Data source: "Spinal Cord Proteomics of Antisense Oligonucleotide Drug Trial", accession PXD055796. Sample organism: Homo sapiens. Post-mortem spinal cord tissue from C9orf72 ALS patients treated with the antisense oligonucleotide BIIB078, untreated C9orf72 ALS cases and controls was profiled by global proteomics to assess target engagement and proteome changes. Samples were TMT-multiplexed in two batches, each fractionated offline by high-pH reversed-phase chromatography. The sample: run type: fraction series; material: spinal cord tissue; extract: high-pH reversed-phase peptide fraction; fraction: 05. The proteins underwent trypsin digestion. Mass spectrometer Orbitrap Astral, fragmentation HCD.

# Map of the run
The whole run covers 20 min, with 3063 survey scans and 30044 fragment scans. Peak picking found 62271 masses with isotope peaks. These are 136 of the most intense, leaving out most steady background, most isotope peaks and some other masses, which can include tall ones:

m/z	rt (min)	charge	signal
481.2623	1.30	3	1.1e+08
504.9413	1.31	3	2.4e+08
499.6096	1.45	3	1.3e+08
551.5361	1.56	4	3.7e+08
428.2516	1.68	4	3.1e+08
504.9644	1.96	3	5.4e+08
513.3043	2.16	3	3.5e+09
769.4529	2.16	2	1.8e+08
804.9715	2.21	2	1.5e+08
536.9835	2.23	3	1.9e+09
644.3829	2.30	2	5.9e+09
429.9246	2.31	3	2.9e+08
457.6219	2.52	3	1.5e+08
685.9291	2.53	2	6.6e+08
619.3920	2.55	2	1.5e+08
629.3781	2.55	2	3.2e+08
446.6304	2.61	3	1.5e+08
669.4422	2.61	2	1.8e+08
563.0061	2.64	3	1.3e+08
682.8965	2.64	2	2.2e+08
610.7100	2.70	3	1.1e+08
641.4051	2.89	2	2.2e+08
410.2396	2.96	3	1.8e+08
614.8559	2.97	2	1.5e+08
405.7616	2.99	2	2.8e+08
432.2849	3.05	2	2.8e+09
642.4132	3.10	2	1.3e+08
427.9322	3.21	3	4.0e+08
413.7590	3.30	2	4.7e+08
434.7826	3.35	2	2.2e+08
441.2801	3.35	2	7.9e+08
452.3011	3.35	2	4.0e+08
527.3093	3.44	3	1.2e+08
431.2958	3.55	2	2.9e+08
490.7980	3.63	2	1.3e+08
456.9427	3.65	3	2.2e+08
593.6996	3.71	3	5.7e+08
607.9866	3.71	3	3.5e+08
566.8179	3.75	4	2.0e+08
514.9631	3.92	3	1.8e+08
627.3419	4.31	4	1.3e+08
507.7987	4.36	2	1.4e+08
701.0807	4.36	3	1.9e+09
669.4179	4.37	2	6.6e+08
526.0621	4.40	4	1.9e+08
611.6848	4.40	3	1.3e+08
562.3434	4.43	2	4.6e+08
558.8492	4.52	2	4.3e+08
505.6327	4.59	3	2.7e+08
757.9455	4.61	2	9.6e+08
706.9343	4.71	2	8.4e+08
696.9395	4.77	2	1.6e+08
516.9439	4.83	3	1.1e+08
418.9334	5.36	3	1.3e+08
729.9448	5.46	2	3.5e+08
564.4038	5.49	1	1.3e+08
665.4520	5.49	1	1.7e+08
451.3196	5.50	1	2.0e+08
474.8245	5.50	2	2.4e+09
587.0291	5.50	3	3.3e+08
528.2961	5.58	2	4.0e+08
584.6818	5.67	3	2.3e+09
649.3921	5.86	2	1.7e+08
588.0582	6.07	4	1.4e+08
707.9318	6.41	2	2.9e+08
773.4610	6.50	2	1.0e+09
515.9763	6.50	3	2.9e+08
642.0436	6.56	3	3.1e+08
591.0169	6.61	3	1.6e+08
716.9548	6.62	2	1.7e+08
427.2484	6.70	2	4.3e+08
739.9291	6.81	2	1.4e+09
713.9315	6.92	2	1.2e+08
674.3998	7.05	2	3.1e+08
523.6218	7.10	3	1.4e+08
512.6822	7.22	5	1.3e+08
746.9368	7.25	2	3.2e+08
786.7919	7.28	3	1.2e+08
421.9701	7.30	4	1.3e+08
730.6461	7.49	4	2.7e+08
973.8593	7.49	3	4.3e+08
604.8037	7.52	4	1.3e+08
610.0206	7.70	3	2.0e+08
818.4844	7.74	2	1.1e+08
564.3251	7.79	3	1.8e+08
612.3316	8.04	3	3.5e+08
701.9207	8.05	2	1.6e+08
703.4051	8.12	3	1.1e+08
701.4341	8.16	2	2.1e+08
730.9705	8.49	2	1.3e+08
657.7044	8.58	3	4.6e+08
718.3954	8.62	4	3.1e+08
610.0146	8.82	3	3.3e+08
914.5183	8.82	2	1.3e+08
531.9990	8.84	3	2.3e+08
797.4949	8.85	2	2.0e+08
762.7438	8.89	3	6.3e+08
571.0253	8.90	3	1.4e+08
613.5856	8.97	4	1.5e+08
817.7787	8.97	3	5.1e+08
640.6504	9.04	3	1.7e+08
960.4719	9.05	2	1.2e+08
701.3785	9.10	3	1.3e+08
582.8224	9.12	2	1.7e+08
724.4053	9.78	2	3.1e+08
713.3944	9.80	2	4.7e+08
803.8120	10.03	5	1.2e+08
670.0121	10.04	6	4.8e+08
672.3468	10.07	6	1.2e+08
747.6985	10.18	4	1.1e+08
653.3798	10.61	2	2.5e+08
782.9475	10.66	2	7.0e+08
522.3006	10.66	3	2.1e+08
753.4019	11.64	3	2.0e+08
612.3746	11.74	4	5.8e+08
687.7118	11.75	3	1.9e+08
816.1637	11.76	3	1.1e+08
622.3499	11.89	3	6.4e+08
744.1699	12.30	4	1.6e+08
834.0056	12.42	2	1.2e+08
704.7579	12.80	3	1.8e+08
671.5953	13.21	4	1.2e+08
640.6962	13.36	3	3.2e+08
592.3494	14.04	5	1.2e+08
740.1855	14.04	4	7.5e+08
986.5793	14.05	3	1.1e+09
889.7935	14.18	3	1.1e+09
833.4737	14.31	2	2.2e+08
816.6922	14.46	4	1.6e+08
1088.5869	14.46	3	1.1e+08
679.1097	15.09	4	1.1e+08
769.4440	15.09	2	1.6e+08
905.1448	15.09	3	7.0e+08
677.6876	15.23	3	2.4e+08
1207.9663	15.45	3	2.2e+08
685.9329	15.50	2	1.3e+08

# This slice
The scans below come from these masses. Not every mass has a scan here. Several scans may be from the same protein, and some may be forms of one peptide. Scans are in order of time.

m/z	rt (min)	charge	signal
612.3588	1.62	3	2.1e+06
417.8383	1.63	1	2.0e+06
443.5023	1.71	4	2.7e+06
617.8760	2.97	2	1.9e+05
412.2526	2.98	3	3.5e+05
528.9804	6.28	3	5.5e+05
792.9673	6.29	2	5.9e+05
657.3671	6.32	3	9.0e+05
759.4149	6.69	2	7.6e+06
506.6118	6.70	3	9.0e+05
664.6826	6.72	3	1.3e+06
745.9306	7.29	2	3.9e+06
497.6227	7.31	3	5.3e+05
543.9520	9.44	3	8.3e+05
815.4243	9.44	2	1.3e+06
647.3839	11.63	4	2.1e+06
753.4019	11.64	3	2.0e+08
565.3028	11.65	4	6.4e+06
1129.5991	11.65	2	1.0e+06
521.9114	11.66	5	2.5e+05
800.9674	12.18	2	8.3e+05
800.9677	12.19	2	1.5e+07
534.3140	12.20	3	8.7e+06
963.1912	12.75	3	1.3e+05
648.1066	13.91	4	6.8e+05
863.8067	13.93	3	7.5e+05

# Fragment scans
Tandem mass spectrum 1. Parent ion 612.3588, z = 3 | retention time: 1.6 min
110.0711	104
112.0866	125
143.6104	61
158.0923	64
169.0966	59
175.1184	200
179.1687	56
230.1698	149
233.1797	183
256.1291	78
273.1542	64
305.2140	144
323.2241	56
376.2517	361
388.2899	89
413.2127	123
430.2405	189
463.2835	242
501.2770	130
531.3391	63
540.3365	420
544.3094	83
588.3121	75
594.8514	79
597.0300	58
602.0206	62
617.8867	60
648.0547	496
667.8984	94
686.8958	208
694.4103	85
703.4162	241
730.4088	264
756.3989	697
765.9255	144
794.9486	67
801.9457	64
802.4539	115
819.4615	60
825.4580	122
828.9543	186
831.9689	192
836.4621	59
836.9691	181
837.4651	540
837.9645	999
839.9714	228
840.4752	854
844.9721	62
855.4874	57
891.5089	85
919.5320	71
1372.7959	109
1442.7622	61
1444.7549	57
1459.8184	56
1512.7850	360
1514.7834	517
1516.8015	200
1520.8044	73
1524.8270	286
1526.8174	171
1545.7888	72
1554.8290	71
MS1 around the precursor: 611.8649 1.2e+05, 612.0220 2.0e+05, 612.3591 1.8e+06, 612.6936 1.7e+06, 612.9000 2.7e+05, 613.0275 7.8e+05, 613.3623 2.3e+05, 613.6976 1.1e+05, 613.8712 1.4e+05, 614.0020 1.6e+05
Rank 1: (tmtpro)-ASPSK(tmtpro)PASAPASR (confidence 0.99)
From: Microtubule-associated protein 4 (MAP4, P27816)
Peak labels: imm R-NH3 at 112.09; y1-NH3 at 158.09; y1 at 175.12; internal PAS at 256.13; cleaved tag at 305.21; b1 at 376.25; y4-NH3 at 413.21; y4 at 430.24; b2 at 463.28; y5 at 501.28; b5++ at 540.34; y6 at 588.31; y9++ at 594.85; b8++ at 667.90; y11++ at 686.90; b9-H2O++ at 694.41; b9++ at 703.42; y12++ at 730.41; y8 at 756.40; y11 at 1372.80; y12 at 1459.82

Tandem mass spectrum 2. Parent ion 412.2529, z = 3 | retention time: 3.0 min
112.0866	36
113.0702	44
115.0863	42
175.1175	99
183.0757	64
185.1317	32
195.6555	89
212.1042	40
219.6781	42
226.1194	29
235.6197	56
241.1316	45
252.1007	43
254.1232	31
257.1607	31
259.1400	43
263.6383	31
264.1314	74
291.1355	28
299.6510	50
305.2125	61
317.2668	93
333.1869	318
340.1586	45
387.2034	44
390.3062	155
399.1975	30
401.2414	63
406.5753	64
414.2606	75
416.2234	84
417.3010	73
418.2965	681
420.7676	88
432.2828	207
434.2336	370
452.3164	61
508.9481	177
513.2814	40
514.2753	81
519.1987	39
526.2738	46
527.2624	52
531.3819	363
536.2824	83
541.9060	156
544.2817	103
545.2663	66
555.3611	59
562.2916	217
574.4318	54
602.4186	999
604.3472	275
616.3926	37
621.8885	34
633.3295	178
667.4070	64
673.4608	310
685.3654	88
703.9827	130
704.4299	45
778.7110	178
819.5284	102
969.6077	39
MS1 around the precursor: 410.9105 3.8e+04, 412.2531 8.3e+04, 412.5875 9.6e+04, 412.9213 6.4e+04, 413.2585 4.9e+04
Rank 1: (tmtpro)-LIAAQTGTR (confidence 0.99)
From: Ubiquitin-like protein 5 (UBL5, Q9BZL1)
Peak labels: imm R-NH3 at 112.09; y1 at 175.12; y2-NH3 at 259.14; cleaved tag at 305.21; y3 at 333.19; a1 at 390.31; p-NH3+++ at 406.58; y4-H2O at 416.22; b1 at 418.30; y4 at 434.23; b2 at 531.38; y5-H2O at 544.28; y5-NH3 at 545.27; y5 at 562.29; b3 at 602.42; y6 at 633.33; b4 at 673.46

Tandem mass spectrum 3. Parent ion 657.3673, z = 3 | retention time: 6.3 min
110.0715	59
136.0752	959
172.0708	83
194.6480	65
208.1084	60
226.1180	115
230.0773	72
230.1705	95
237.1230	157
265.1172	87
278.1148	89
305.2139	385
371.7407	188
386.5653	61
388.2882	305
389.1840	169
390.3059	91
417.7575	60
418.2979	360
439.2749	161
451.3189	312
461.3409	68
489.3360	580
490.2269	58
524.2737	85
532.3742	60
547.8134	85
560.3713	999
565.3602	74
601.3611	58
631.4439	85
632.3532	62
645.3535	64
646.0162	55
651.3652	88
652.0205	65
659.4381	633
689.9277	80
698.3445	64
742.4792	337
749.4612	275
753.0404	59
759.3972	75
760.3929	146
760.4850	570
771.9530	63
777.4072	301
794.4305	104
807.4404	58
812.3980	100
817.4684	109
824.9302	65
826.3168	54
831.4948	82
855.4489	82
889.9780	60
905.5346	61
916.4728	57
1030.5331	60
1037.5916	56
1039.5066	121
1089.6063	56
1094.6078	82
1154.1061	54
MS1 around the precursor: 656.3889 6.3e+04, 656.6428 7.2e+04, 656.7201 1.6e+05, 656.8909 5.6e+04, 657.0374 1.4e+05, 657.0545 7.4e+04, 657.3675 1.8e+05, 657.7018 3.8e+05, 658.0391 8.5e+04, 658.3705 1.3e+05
Rank 1: (tmtpro)-LAAVTYNGVDN(-nh3)NK(tmtpro) (confidence 0.70)
From: Septin-7 (SEPTIN7, Q16181), if the peptide is right
Peak labels: imm Y at 136.08; internal NG at 172.07; internal TY-CO at 237.12; internal TY at 265.12; internal YN at 278.11; cleaved tag at 305.21; a1 at 390.31; b1 at 418.30; y1 at 451.32; a2 at 461.34; b2 at 489.34; y7++ at 524.27; a3 at 532.37; b3 at 560.37; y2 at 565.36; a4 at 631.44; y3-NH3 at 645.35; p-H2O+++ at 651.37; b4 at 659.44; b5-H2O at 742.48; y4-H2O at 759.40; b5 at 760.49; y4 at 777.41; b6-H2O at 905.53; y6-NH3 at 916.47; b7 at 1037.59; b8 at 1094.61

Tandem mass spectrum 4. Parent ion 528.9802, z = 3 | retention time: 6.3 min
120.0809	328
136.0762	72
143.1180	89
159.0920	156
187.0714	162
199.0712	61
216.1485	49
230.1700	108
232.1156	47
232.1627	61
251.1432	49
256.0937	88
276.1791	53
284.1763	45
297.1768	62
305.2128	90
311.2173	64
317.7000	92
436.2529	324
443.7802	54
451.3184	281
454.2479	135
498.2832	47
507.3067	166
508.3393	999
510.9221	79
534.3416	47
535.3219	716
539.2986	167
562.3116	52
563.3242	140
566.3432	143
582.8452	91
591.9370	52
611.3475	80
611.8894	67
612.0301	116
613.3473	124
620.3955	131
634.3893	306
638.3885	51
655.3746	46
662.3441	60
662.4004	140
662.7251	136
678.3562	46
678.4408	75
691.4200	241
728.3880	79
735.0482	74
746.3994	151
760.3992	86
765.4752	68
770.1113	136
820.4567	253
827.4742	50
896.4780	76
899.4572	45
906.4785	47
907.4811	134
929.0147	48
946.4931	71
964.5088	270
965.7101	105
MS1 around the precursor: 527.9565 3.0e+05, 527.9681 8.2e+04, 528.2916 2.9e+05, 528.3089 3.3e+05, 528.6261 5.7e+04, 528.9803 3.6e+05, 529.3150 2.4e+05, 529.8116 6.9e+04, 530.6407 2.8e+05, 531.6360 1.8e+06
Rank 1: (tmtpro)-MVVGESGLGK(tmtpro) (confidence 0.99)
From: Septin-7 (SEPTIN7, Q16181) (or a close relative)
Peak labels: internal GE at 187.07; cleaved tag at 305.21; y3++ at 311.22; b1 at 436.25; y1 at 451.32; y2 at 508.34; b2 at 535.32; y9-H2O++ at 566.34; b3 at 634.39; y4 at 678.44; b4 at 691.42; y5 at 765.48; b5 at 820.46; b6 at 907.48; b7-H2O at 946.49; b7 at 964.51

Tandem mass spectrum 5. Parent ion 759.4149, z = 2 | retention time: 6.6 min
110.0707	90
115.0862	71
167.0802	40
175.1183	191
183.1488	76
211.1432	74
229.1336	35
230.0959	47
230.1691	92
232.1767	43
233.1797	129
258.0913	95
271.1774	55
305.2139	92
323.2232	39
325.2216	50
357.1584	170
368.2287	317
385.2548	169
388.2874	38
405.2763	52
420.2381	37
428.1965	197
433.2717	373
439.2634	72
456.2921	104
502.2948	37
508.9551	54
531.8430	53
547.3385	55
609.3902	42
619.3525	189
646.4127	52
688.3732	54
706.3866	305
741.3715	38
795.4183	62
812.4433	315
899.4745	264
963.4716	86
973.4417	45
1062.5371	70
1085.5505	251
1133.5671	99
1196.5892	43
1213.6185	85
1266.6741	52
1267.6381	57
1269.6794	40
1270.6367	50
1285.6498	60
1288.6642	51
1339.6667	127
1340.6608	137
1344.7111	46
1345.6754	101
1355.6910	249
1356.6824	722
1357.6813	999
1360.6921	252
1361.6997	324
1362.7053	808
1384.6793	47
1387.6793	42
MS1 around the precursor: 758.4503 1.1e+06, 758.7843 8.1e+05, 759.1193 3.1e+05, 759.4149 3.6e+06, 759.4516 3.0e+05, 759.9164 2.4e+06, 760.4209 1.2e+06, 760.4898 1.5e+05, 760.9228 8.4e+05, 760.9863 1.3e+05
Rank 1: (tmtpro)-QWSPC(cam)VAPLR (confidence 0.99)
From: Kelch repeat and BTB domain-containing protein 11 (KBTBD11, O94819)
Peak labels: y1 at 175.12; y2-NH3 at 271.18; cleaved tag at 305.21; internal PC(cam)V at 357.16; y3-NH3 at 368.23; y3 at 385.25; a1 at 405.28; internal PC(cam)VA at 428.20; b1 at 433.27; y4-NH3 at 439.26; y4 at 456.29; b2 at 619.35; b3-H2O at 688.37; b3 at 706.39; y7-NH3 at 795.42; y7 at 812.44; y8 at 899.47; b5 at 963.47; b6 at 1062.54; y9 at 1085.55; b7 at 1133.57

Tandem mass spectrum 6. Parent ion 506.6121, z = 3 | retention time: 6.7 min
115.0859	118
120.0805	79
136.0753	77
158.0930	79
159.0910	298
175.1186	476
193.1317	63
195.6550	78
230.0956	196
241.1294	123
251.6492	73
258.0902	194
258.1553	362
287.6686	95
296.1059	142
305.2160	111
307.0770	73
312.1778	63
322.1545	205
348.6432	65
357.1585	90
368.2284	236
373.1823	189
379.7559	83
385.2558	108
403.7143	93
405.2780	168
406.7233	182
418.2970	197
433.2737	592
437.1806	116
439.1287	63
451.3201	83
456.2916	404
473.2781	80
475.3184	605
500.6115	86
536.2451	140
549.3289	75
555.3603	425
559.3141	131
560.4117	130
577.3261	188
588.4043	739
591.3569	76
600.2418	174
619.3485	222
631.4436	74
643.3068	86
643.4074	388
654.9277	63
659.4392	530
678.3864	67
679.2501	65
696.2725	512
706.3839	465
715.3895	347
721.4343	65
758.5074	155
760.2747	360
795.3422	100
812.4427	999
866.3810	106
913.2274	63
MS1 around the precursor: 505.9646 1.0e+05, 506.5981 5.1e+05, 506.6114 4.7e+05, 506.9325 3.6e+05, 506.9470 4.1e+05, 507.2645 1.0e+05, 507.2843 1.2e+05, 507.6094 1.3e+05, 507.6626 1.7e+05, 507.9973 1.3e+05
The same neutral mass as scan 5, in a different charge state and at about the same time. Shared peaks include that scan's b1, b2, b3, y1, y3, y4 and y7.
Rank 1: (tmtpro)-QWSPC(cam)VAPLR (confidence 0.99)
From: Kelch repeat and BTB domain-containing protein 11 (KBTBD11, O94819)
Peak labels: y1-NH3 at 158.09; imm W at 159.09; y1 at 175.12; y3++ at 193.13; internal PC(cam)-CO at 230.10; internal PC(cam) at 258.09; cleaved tag at 305.22; internal PC(cam)V at 357.16; y3-NH3 at 368.23; y3 at 385.26; a1 at 405.28; y7++ at 406.72; b1 at 433.27; y4 at 456.29; p-H2O+++ at 500.61; y5 at 555.36; a2 at 591.36; b2 at 619.35; a3 at 678.39; b3 at 706.38; y6 at 715.39; y7 at 812.44
Probably mixed in: (tmtpro)-IGLAVC(cam)YDM(ox)R, 3+, precursor 506.60. Ions: y2 at 322.15; y3 at 437.18; b2 at 475.32; b3 at 588.40; y4 at 600.24; b4 at 659.44; b5 at 758.51; y5 at 760.27

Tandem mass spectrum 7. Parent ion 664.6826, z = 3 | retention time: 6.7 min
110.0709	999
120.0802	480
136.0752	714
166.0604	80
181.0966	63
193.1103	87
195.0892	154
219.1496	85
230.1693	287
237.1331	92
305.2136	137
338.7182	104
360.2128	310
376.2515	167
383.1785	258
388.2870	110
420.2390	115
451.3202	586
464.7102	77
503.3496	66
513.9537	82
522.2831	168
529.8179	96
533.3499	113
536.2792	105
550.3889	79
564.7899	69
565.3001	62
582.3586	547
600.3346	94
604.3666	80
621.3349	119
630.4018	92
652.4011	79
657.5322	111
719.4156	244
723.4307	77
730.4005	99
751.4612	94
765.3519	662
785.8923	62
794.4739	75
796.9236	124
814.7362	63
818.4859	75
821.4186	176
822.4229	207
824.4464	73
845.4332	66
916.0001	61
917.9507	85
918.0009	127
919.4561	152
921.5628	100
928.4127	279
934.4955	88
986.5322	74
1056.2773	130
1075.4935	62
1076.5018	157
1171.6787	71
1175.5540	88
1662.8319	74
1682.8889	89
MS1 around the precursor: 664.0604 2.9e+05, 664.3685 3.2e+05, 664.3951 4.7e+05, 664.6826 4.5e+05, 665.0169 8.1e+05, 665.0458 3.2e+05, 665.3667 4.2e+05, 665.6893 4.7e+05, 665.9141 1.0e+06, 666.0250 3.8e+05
Rank 1: (tmtpro)-AC(cam)NDYFVVHMK(tmtpro) (confidence 0.99)
From: Protein S100-A10 (S100A10, P60903)
Peak labels: imm H at 110.07; imm F at 120.08; imm Y at 136.08; internal VH at 237.13; cleaved tag at 305.21; y3++ at 360.21; b1 at 376.25; y1 at 451.32; b2 at 536.28; y2 at 582.36; y3 at 719.42; b4 at 765.35; y4 at 818.49; b5 at 928.41; b6 at 1075.49

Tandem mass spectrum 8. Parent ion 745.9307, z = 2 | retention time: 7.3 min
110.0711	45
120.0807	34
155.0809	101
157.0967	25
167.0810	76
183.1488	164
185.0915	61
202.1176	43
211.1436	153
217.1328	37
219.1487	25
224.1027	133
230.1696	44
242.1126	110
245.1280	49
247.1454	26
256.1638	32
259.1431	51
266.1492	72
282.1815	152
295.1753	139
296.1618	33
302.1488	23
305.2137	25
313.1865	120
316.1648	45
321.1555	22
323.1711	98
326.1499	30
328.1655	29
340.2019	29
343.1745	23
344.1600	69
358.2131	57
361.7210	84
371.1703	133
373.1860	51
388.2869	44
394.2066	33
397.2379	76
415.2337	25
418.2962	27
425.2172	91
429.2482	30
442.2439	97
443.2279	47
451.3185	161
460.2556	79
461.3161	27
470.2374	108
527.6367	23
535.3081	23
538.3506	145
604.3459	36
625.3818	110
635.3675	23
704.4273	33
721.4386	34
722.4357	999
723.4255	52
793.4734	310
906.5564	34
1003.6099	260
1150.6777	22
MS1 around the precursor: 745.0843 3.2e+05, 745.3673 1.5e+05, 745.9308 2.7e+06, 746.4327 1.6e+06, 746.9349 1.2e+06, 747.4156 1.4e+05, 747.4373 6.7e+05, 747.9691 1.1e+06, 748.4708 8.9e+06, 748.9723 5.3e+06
Rank 1: GPSVFPLAPSSK(tmtpro) (confidence 0.99)
From: Immunoglobulin gamma-1 heavy chain (P0DOX5) (or a close relative)
Peak labels: imm F at 120.08; b2 at 155.08; internal PS-CO at 157.10; internal PS-H2O at 167.08; internal PL-CO at 183.15; internal PS at 185.09; internal PL at 211.14; internal FP-CO at 217.13; internal VF-CO at 219.15; b3-H2O at 224.10; b3 at 242.11; internal FP at 245.13; internal VF at 247.15; internal PLA at 282.18; cleaved tag at 305.21; b4-H2O at 323.17; internal FPL at 358.21; internal FPLA at 429.25; y1 at 451.32; b5-H2O at 470.24; y2 at 538.35; y3 at 625.38; y4-H2O at 704.43; y4 at 722.44; y5 at 793.47; y6 at 906.56; y7 at 1003.61; y8 at 1150.68

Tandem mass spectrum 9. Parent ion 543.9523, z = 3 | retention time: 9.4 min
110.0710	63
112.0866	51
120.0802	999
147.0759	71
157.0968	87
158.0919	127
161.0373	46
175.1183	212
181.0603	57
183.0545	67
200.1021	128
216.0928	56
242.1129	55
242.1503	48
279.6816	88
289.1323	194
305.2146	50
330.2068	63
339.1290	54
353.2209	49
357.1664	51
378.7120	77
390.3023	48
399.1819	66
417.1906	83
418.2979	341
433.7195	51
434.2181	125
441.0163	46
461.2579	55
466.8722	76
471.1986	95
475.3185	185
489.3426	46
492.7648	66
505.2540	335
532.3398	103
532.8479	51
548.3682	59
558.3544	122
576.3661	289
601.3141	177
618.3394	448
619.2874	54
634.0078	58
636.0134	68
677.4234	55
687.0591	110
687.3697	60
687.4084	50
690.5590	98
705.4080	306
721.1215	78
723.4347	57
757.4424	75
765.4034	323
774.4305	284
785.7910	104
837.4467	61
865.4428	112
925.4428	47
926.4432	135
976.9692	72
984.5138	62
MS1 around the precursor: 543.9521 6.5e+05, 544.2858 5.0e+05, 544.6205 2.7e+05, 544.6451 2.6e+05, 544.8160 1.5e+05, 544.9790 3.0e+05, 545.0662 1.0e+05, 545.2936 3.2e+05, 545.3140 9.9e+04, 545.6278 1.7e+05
Rank 1: (tmtpro)-LGTEC(cam)FLAQMR (confidence 0.99)
From: Centromere/kinetochore protein zw10 homolog (ZW10, O43264)
Peak labels: imm R-NH3 at 112.09; imm F at 120.08; y1-NH3 at 158.09; y1 at 175.12; internal AQ at 200.10; y2-NH3 at 289.13; cleaved tag at 305.21; a1 at 390.30; y3-NH3 at 417.19; b1 at 418.30; y3 at 434.22; b2 at 475.32; y4 at 505.25; a3 at 548.37; b3-H2O at 558.35; b3 at 576.37; y5-NH3 at 601.31; y5 at 618.34; b4 at 705.41; y6 at 765.40; a5 at 837.45; b5 at 865.44; y7 at 925.44

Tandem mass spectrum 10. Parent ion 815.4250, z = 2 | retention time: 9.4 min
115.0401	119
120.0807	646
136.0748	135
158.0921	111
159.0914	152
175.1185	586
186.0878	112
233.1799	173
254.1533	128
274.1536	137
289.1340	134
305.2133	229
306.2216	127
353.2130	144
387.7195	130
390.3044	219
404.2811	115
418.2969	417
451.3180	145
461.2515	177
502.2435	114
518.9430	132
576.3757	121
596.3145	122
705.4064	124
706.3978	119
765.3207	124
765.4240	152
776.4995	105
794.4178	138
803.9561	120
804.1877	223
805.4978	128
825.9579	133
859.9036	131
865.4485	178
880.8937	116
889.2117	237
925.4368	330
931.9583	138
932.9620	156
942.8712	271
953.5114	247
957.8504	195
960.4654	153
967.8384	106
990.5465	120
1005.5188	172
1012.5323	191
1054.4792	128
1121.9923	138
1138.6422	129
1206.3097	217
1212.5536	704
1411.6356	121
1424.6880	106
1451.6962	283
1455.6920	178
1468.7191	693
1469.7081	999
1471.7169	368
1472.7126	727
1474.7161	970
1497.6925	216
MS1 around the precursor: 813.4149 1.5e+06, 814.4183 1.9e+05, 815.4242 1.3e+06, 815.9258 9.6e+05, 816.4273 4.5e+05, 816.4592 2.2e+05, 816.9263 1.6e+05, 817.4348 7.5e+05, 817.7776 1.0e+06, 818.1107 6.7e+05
The same neutral mass as scan 9, at another charge and at about the same time. The peaks in common include scan 9's b1, b3, b4, b5, y1 and y7.
Rank 1: (tmtpro)-LGTEC(cam)FLAQMR (confidence 0.99)
From: Centromere/kinetochore protein zw10 homolog (ZW10, O43264)
Peak labels: imm F at 120.08; y1-NH3 at 158.09; y1 at 175.12; y2-NH3 at 289.13; cleaved tag at 305.21; a1 at 390.30; b1 at 418.30; b3 at 576.38; b4 at 705.41; b5 at 865.45; y7 at 925.44; y8 at 1054.48; y10 at 1212.55

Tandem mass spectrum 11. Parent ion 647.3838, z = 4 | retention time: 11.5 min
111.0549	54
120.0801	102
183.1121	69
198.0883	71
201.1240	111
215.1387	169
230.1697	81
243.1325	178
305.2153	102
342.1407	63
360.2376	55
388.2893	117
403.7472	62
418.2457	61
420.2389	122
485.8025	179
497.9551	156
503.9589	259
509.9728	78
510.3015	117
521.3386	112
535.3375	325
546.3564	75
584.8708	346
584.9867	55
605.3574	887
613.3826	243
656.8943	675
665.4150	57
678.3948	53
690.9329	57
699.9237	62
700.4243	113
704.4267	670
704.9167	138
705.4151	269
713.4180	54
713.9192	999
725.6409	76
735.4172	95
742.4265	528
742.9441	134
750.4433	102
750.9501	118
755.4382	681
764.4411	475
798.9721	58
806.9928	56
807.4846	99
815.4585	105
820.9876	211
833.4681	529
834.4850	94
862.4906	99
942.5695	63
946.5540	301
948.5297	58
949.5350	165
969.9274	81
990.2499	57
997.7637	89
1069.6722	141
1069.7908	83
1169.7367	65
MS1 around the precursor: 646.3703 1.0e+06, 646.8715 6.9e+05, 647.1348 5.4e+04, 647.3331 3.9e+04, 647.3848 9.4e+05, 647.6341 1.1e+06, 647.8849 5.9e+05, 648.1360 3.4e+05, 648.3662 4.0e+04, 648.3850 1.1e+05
Rank 1: (tmtpro)-DRLPLAVVGSNTIIEVN(-nh3)GK(tmtpro) (confidence 0.75)
From: Septin-7 (SEPTIN7, Q16181), if the peptide is right
Peak labels: internal TI at 215.14; internal IE at 243.13; cleaved tag at 305.22; b1 at 420.24; b6++ at 485.80; b7++ at 535.34; b8++ at 584.87; y3 at 605.36; b9++ at 613.38; b10++ at 656.89; y4 at 704.43; b11-H2O++ at 704.92; b11-NH3++ at 705.42; b11++ at 713.92; b12-H2O++ at 755.44; b12++ at 764.44; y5-H2O at 815.46; b13++ at 820.99; y5 at 833.47; y6 at 946.55; b7 at 1069.67

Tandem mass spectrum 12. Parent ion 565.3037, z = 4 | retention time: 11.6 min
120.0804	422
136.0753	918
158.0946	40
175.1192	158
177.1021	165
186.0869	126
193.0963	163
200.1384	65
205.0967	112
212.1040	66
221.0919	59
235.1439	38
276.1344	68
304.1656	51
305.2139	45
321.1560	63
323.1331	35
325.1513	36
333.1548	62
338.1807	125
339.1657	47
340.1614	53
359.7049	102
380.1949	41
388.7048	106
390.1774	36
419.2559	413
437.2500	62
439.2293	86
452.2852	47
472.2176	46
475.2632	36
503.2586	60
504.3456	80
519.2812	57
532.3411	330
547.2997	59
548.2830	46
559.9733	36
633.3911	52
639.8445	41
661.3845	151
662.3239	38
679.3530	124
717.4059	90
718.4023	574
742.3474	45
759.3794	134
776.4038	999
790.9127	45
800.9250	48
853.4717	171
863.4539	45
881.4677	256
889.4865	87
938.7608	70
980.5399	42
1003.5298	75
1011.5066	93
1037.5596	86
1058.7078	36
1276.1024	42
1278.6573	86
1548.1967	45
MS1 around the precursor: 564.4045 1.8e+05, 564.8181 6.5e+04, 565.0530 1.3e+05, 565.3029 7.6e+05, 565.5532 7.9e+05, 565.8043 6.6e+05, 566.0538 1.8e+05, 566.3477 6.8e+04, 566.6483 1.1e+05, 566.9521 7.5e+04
Rank 1: (tmtpro)-NLEGYVGFANLPNQVYR (confidence 0.99)
From: Septin-7 (SEPTIN7, Q16181)
Peak labels: imm F at 120.08; imm Y at 136.08; y1-NH3 at 158.09; y1 at 175.12; internal GF-CO at 177.10; internal AN at 186.09; internal GY-CO at 193.10; internal GF at 205.10; internal PN at 212.10; internal GY at 221.09; internal GFA at 276.13; internal VGF at 304.17; cleaved tag at 305.21; y2-NH3 at 321.16; internal FAN at 333.15; y2 at 338.18; internal PNQ at 340.16; y6-NH3++ at 380.19; y6++ at 388.70; internal GFAN at 390.18; b1 at 419.26; y3 at 437.25; internal NLPN at 439.23; a2 at 504.35; b2 at 532.34; y4-H2O at 547.30; y4-NH3 at 548.28; a3 at 633.39; b3 at 661.38; y5-NH3 at 662.32; y5 at 679.35; b4 at 718.40; y6-NH3 at 759.38; y6 at 776.40; a5 at 853.47; b5-H2O at 863.45; b5 at 881.47; y7 at 889.49; b6 at 980.54; y8 at 1003.53; b7 at 1037.56; y11 at 1278.66

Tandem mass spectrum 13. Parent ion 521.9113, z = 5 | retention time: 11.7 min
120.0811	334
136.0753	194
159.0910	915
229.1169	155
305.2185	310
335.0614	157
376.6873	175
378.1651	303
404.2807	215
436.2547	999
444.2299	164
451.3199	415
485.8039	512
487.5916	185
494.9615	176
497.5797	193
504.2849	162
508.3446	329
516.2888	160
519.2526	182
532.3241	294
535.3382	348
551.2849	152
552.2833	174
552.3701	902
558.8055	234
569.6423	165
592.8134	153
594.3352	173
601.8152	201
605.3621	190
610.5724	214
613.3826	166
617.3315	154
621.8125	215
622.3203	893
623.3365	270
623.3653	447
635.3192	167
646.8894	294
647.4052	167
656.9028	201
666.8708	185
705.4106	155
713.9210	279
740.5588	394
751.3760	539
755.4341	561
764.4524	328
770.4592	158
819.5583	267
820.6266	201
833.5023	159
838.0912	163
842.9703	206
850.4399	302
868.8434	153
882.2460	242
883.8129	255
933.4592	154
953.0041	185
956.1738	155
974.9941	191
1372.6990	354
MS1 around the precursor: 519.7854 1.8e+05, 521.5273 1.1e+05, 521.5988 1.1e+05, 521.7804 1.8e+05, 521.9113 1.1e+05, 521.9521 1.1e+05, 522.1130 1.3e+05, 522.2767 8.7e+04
Rank 1: (tmtpro)-DRLPLAVVGSNTIIEVN(deam)GK(tmtpro) with an M+1 precursor (confidence 0.80)
From: Septin-7 (SEPTIN7, Q16181), if the peptide is right
Peak labels: y1 at 451.32; b6++ at 485.80; y2 at 508.34; b7++ at 535.34; y3-H2O at 605.36; b9++ at 613.38; y3 at 623.37; b10++ at 656.90; y4-NH3 at 705.41; b11++ at 713.92; b12-H2O++ at 755.43; p+++ at 868.84

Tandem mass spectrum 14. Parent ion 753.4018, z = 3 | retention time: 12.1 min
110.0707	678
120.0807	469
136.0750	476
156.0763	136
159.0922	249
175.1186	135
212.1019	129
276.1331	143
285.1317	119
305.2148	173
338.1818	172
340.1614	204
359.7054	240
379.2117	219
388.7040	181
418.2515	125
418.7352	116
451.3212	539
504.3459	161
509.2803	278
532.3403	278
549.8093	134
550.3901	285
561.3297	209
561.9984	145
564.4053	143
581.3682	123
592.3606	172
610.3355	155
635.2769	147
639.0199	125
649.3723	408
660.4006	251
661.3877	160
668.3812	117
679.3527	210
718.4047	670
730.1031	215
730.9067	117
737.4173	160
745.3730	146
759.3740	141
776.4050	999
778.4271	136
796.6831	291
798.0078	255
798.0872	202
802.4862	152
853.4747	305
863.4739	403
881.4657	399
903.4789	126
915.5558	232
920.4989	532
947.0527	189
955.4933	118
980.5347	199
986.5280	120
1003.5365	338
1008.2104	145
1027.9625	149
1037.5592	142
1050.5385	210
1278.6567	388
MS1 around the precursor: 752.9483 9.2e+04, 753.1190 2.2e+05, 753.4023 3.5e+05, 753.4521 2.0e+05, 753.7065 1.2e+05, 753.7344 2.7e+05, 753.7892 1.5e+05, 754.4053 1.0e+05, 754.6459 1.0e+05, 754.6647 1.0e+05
Same neutral mass as scan 12, in a different charge state and at about the same time. Recurring here: scan 12's b7, y1, y2, y5, y6, y6++, y8 and y11.
Rank 1: (tmtpro)-NLEGYVGFANLPNQVYR (confidence 0.99)
From: Septin-7 (SEPTIN7, Q16181)
Peak labels: imm F at 120.08; imm Y at 136.08; y1 at 175.12; internal GFA at 276.13; cleaved tag at 305.21; y2 at 338.18; internal PNQ at 340.16; y6++ at 388.70; a2 at 504.35; b2 at 532.34; b3 at 661.39; y5 at 679.35; b4 at 718.40; y6-NH3 at 759.37; y6 at 776.41; a5 at 853.47; b5 at 881.47; b6 at 980.53; y8 at 1003.54; b7 at 1037.56; y11 at 1278.66

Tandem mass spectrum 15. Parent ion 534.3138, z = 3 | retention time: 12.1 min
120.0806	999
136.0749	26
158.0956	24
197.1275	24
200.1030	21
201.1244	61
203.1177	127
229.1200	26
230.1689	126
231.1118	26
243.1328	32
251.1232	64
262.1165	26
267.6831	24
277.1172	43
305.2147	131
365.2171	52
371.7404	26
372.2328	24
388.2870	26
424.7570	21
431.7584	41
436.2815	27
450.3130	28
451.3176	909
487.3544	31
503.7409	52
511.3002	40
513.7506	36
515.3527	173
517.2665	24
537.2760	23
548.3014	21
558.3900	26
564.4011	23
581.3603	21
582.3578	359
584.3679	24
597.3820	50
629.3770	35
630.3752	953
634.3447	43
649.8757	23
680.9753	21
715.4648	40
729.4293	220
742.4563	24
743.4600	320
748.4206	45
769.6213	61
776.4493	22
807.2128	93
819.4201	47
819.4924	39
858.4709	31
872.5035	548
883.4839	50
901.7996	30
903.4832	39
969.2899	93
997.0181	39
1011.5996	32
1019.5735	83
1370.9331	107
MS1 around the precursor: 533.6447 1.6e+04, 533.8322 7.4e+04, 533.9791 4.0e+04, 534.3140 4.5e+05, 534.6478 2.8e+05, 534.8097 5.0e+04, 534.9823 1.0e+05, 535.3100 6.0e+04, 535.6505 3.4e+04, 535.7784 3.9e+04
Rank 1: (tmtpro)-PLDIEFMK(tmtpro) (confidence 0.98)
From: Septin-7 (SEPTIN7, Q16181) (or a close relative)
Peak labels: imm F at 120.08; internal LD-CO at 201.12; internal LD at 229.12; internal IE at 243.13; internal EF at 277.12; cleaved tag at 305.21; y3++ at 365.22; y1 at 451.32; a2 at 487.35; b2 at 515.35; y2 at 582.36; b3 at 630.38; a4 at 715.46; y3 at 729.43; b4 at 743.46; y4 at 858.47; b5 at 872.50; b6 at 1019.57

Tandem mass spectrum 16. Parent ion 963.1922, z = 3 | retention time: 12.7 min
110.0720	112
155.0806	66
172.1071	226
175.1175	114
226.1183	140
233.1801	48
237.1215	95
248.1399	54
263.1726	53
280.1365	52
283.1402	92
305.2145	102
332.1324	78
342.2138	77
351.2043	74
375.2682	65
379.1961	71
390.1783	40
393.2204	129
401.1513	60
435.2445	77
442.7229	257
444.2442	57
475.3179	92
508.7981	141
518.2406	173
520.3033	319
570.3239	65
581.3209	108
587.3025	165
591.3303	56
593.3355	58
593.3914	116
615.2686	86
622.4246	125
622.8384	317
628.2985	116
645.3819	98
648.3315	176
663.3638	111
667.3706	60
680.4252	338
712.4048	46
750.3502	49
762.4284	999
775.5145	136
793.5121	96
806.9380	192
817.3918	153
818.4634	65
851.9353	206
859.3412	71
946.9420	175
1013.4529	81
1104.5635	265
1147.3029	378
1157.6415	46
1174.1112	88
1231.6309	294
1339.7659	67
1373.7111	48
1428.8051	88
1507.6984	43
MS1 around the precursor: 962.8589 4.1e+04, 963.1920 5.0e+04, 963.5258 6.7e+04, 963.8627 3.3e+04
Rank 1: (tmtpro)-ATDAVGPQLSLANC(cam)YEVLSAAK(tmtpro) with an M+1 precursor (confidence 0.90)
From: Kelch repeat and BTB domain-containing protein 11 (KBTBD11, O94819)
Peak labels: internal GPQ at 283.14; cleaved tag at 305.21; y3 at 593.39; b4 at 663.36; y4 at 680.43; b5 at 762.43; y5-H2O at 775.51; y5 at 793.51; b9 at 1157.64; b11-H2O at 1339.77; b12 at 1428.81

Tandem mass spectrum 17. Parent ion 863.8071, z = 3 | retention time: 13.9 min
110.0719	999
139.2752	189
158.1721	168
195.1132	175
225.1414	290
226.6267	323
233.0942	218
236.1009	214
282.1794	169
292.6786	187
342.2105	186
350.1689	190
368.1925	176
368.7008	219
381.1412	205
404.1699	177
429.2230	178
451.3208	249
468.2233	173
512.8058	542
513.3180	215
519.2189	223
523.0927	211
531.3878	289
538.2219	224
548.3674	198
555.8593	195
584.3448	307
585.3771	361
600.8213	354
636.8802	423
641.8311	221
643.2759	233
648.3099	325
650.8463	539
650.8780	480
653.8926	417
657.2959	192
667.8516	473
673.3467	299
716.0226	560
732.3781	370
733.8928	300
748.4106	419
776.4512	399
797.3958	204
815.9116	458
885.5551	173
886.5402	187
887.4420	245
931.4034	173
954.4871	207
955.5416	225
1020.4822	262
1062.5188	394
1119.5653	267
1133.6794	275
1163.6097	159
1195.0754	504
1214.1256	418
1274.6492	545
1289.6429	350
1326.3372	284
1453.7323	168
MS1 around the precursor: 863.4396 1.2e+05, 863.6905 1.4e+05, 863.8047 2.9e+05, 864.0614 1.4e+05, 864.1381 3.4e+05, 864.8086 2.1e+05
Rank 1: (tmtpro)-LLALDGHLYAVGGEC(cam)LLSVER (confidence 0.90)
From: Kelch repeat and BTB domain-containing protein 11 (KBTBD11, O94819)
Peak labels: imm H at 110.07; b7++ at 512.81; b9++ at 650.88; y9 at 1062.52; y12 at 1289.64

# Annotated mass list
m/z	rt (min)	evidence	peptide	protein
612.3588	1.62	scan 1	(tmtpro)-ASPSK(tmtpro)PASAPASR	MAP4
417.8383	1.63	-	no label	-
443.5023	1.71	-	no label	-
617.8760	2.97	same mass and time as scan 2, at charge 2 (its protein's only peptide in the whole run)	(tmtpro)-LIAAQTGTR	UBL5 (rests on one peptide)
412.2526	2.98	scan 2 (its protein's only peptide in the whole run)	(tmtpro)-LIAAQTGTR	UBL5 (rests on one peptide)
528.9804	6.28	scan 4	(tmtpro)-MVVGESGLGK(tmtpro)	SEPTIN7 (or a close relative)
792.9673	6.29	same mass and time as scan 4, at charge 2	(tmtpro)-MVVGESGLGK(tmtpro)	SEPTIN7 (or a close relative)
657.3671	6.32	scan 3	(tmtpro)-LAAVTYNGVDN(-nh3)NK(tmtpro) (uncertain)	SEPTIN7, if the peptide is right
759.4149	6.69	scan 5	(tmtpro)-QWSPC(cam)VAPLR	KBTBD11
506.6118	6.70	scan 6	(tmtpro)-QWSPC(cam)VAPLR	KBTBD11
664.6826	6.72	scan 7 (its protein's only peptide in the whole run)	(tmtpro)-AC(cam)NDYFVVHMK(tmtpro)	S100A10 (rests on one peptide)
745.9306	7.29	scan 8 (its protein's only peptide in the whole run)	GPSVFPLAPSSK(tmtpro)	Immunoglobulin gamma-1 heavy chain (P0DOX5) (or a close relative) (rests on one peptide)
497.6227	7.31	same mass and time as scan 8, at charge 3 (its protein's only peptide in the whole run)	GPSVFPLAPSSK(tmtpro)	Immunoglobulin gamma-1 heavy chain (P0DOX5) (or a close relative) (rests on one peptide)
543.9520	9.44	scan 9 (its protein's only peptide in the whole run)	(tmtpro)-LGTEC(cam)FLAQMR	ZW10 (rests on one peptide)
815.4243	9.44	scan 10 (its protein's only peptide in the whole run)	(tmtpro)-LGTEC(cam)FLAQMR	ZW10 (rests on one peptide)
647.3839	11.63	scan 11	(tmtpro)-DRLPLAVVGSNTIIEVN(-nh3)GK(tmtpro) (uncertain)	SEPTIN7, if the peptide is right
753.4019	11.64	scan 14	(tmtpro)-NLEGYVGFANLPNQVYR	SEPTIN7
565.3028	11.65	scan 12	(tmtpro)-NLEGYVGFANLPNQVYR	SEPTIN7
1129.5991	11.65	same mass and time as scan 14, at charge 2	(tmtpro)-NLEGYVGFANLPNQVYR	SEPTIN7
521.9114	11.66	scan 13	(tmtpro)-DRLPLAVVGSNTIIEVN(deam)GK(tmtpro) with an M+1 precursor (uncertain)	SEPTIN7, if the peptide is right
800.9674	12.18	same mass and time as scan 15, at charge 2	(tmtpro)-PLDIEFMK(tmtpro)	SEPTIN7 (or a close relative)
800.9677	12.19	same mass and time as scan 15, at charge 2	(tmtpro)-PLDIEFMK(tmtpro)	SEPTIN7 (or a close relative)
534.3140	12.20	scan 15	(tmtpro)-PLDIEFMK(tmtpro)	SEPTIN7 (or a close relative)
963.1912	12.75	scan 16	(tmtpro)-ATDAVGPQLSLANC(cam)YEVLSAAK(tmtpro) with an M+1 precursor	KBTBD11
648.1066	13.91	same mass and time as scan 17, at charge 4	(tmtpro)-LLALDGHLYAVGGEC(cam)LLSVER	KBTBD11
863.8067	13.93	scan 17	(tmtpro)-LLALDGHLYAVGGEC(cam)LLSVER	KBTBD11

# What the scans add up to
- Scans 4, 12, 14 and 15: 3 peptides of Septin-7 (SEPTIN7, Q16181). These scans cover residues 26-42, 54-63 and 174-181 of its 437 residues. 2 of the peptides could also come from a close relative. Scans 3, 11 and 13 may belong here too.
- Scans 5, 6, 16 and 17: 3 peptides of Kelch repeat and BTB domain-containing protein 11 (KBTBD11, O94819). These scans cover residues 223-244, 407-427 and 533-542 of its 623 residues.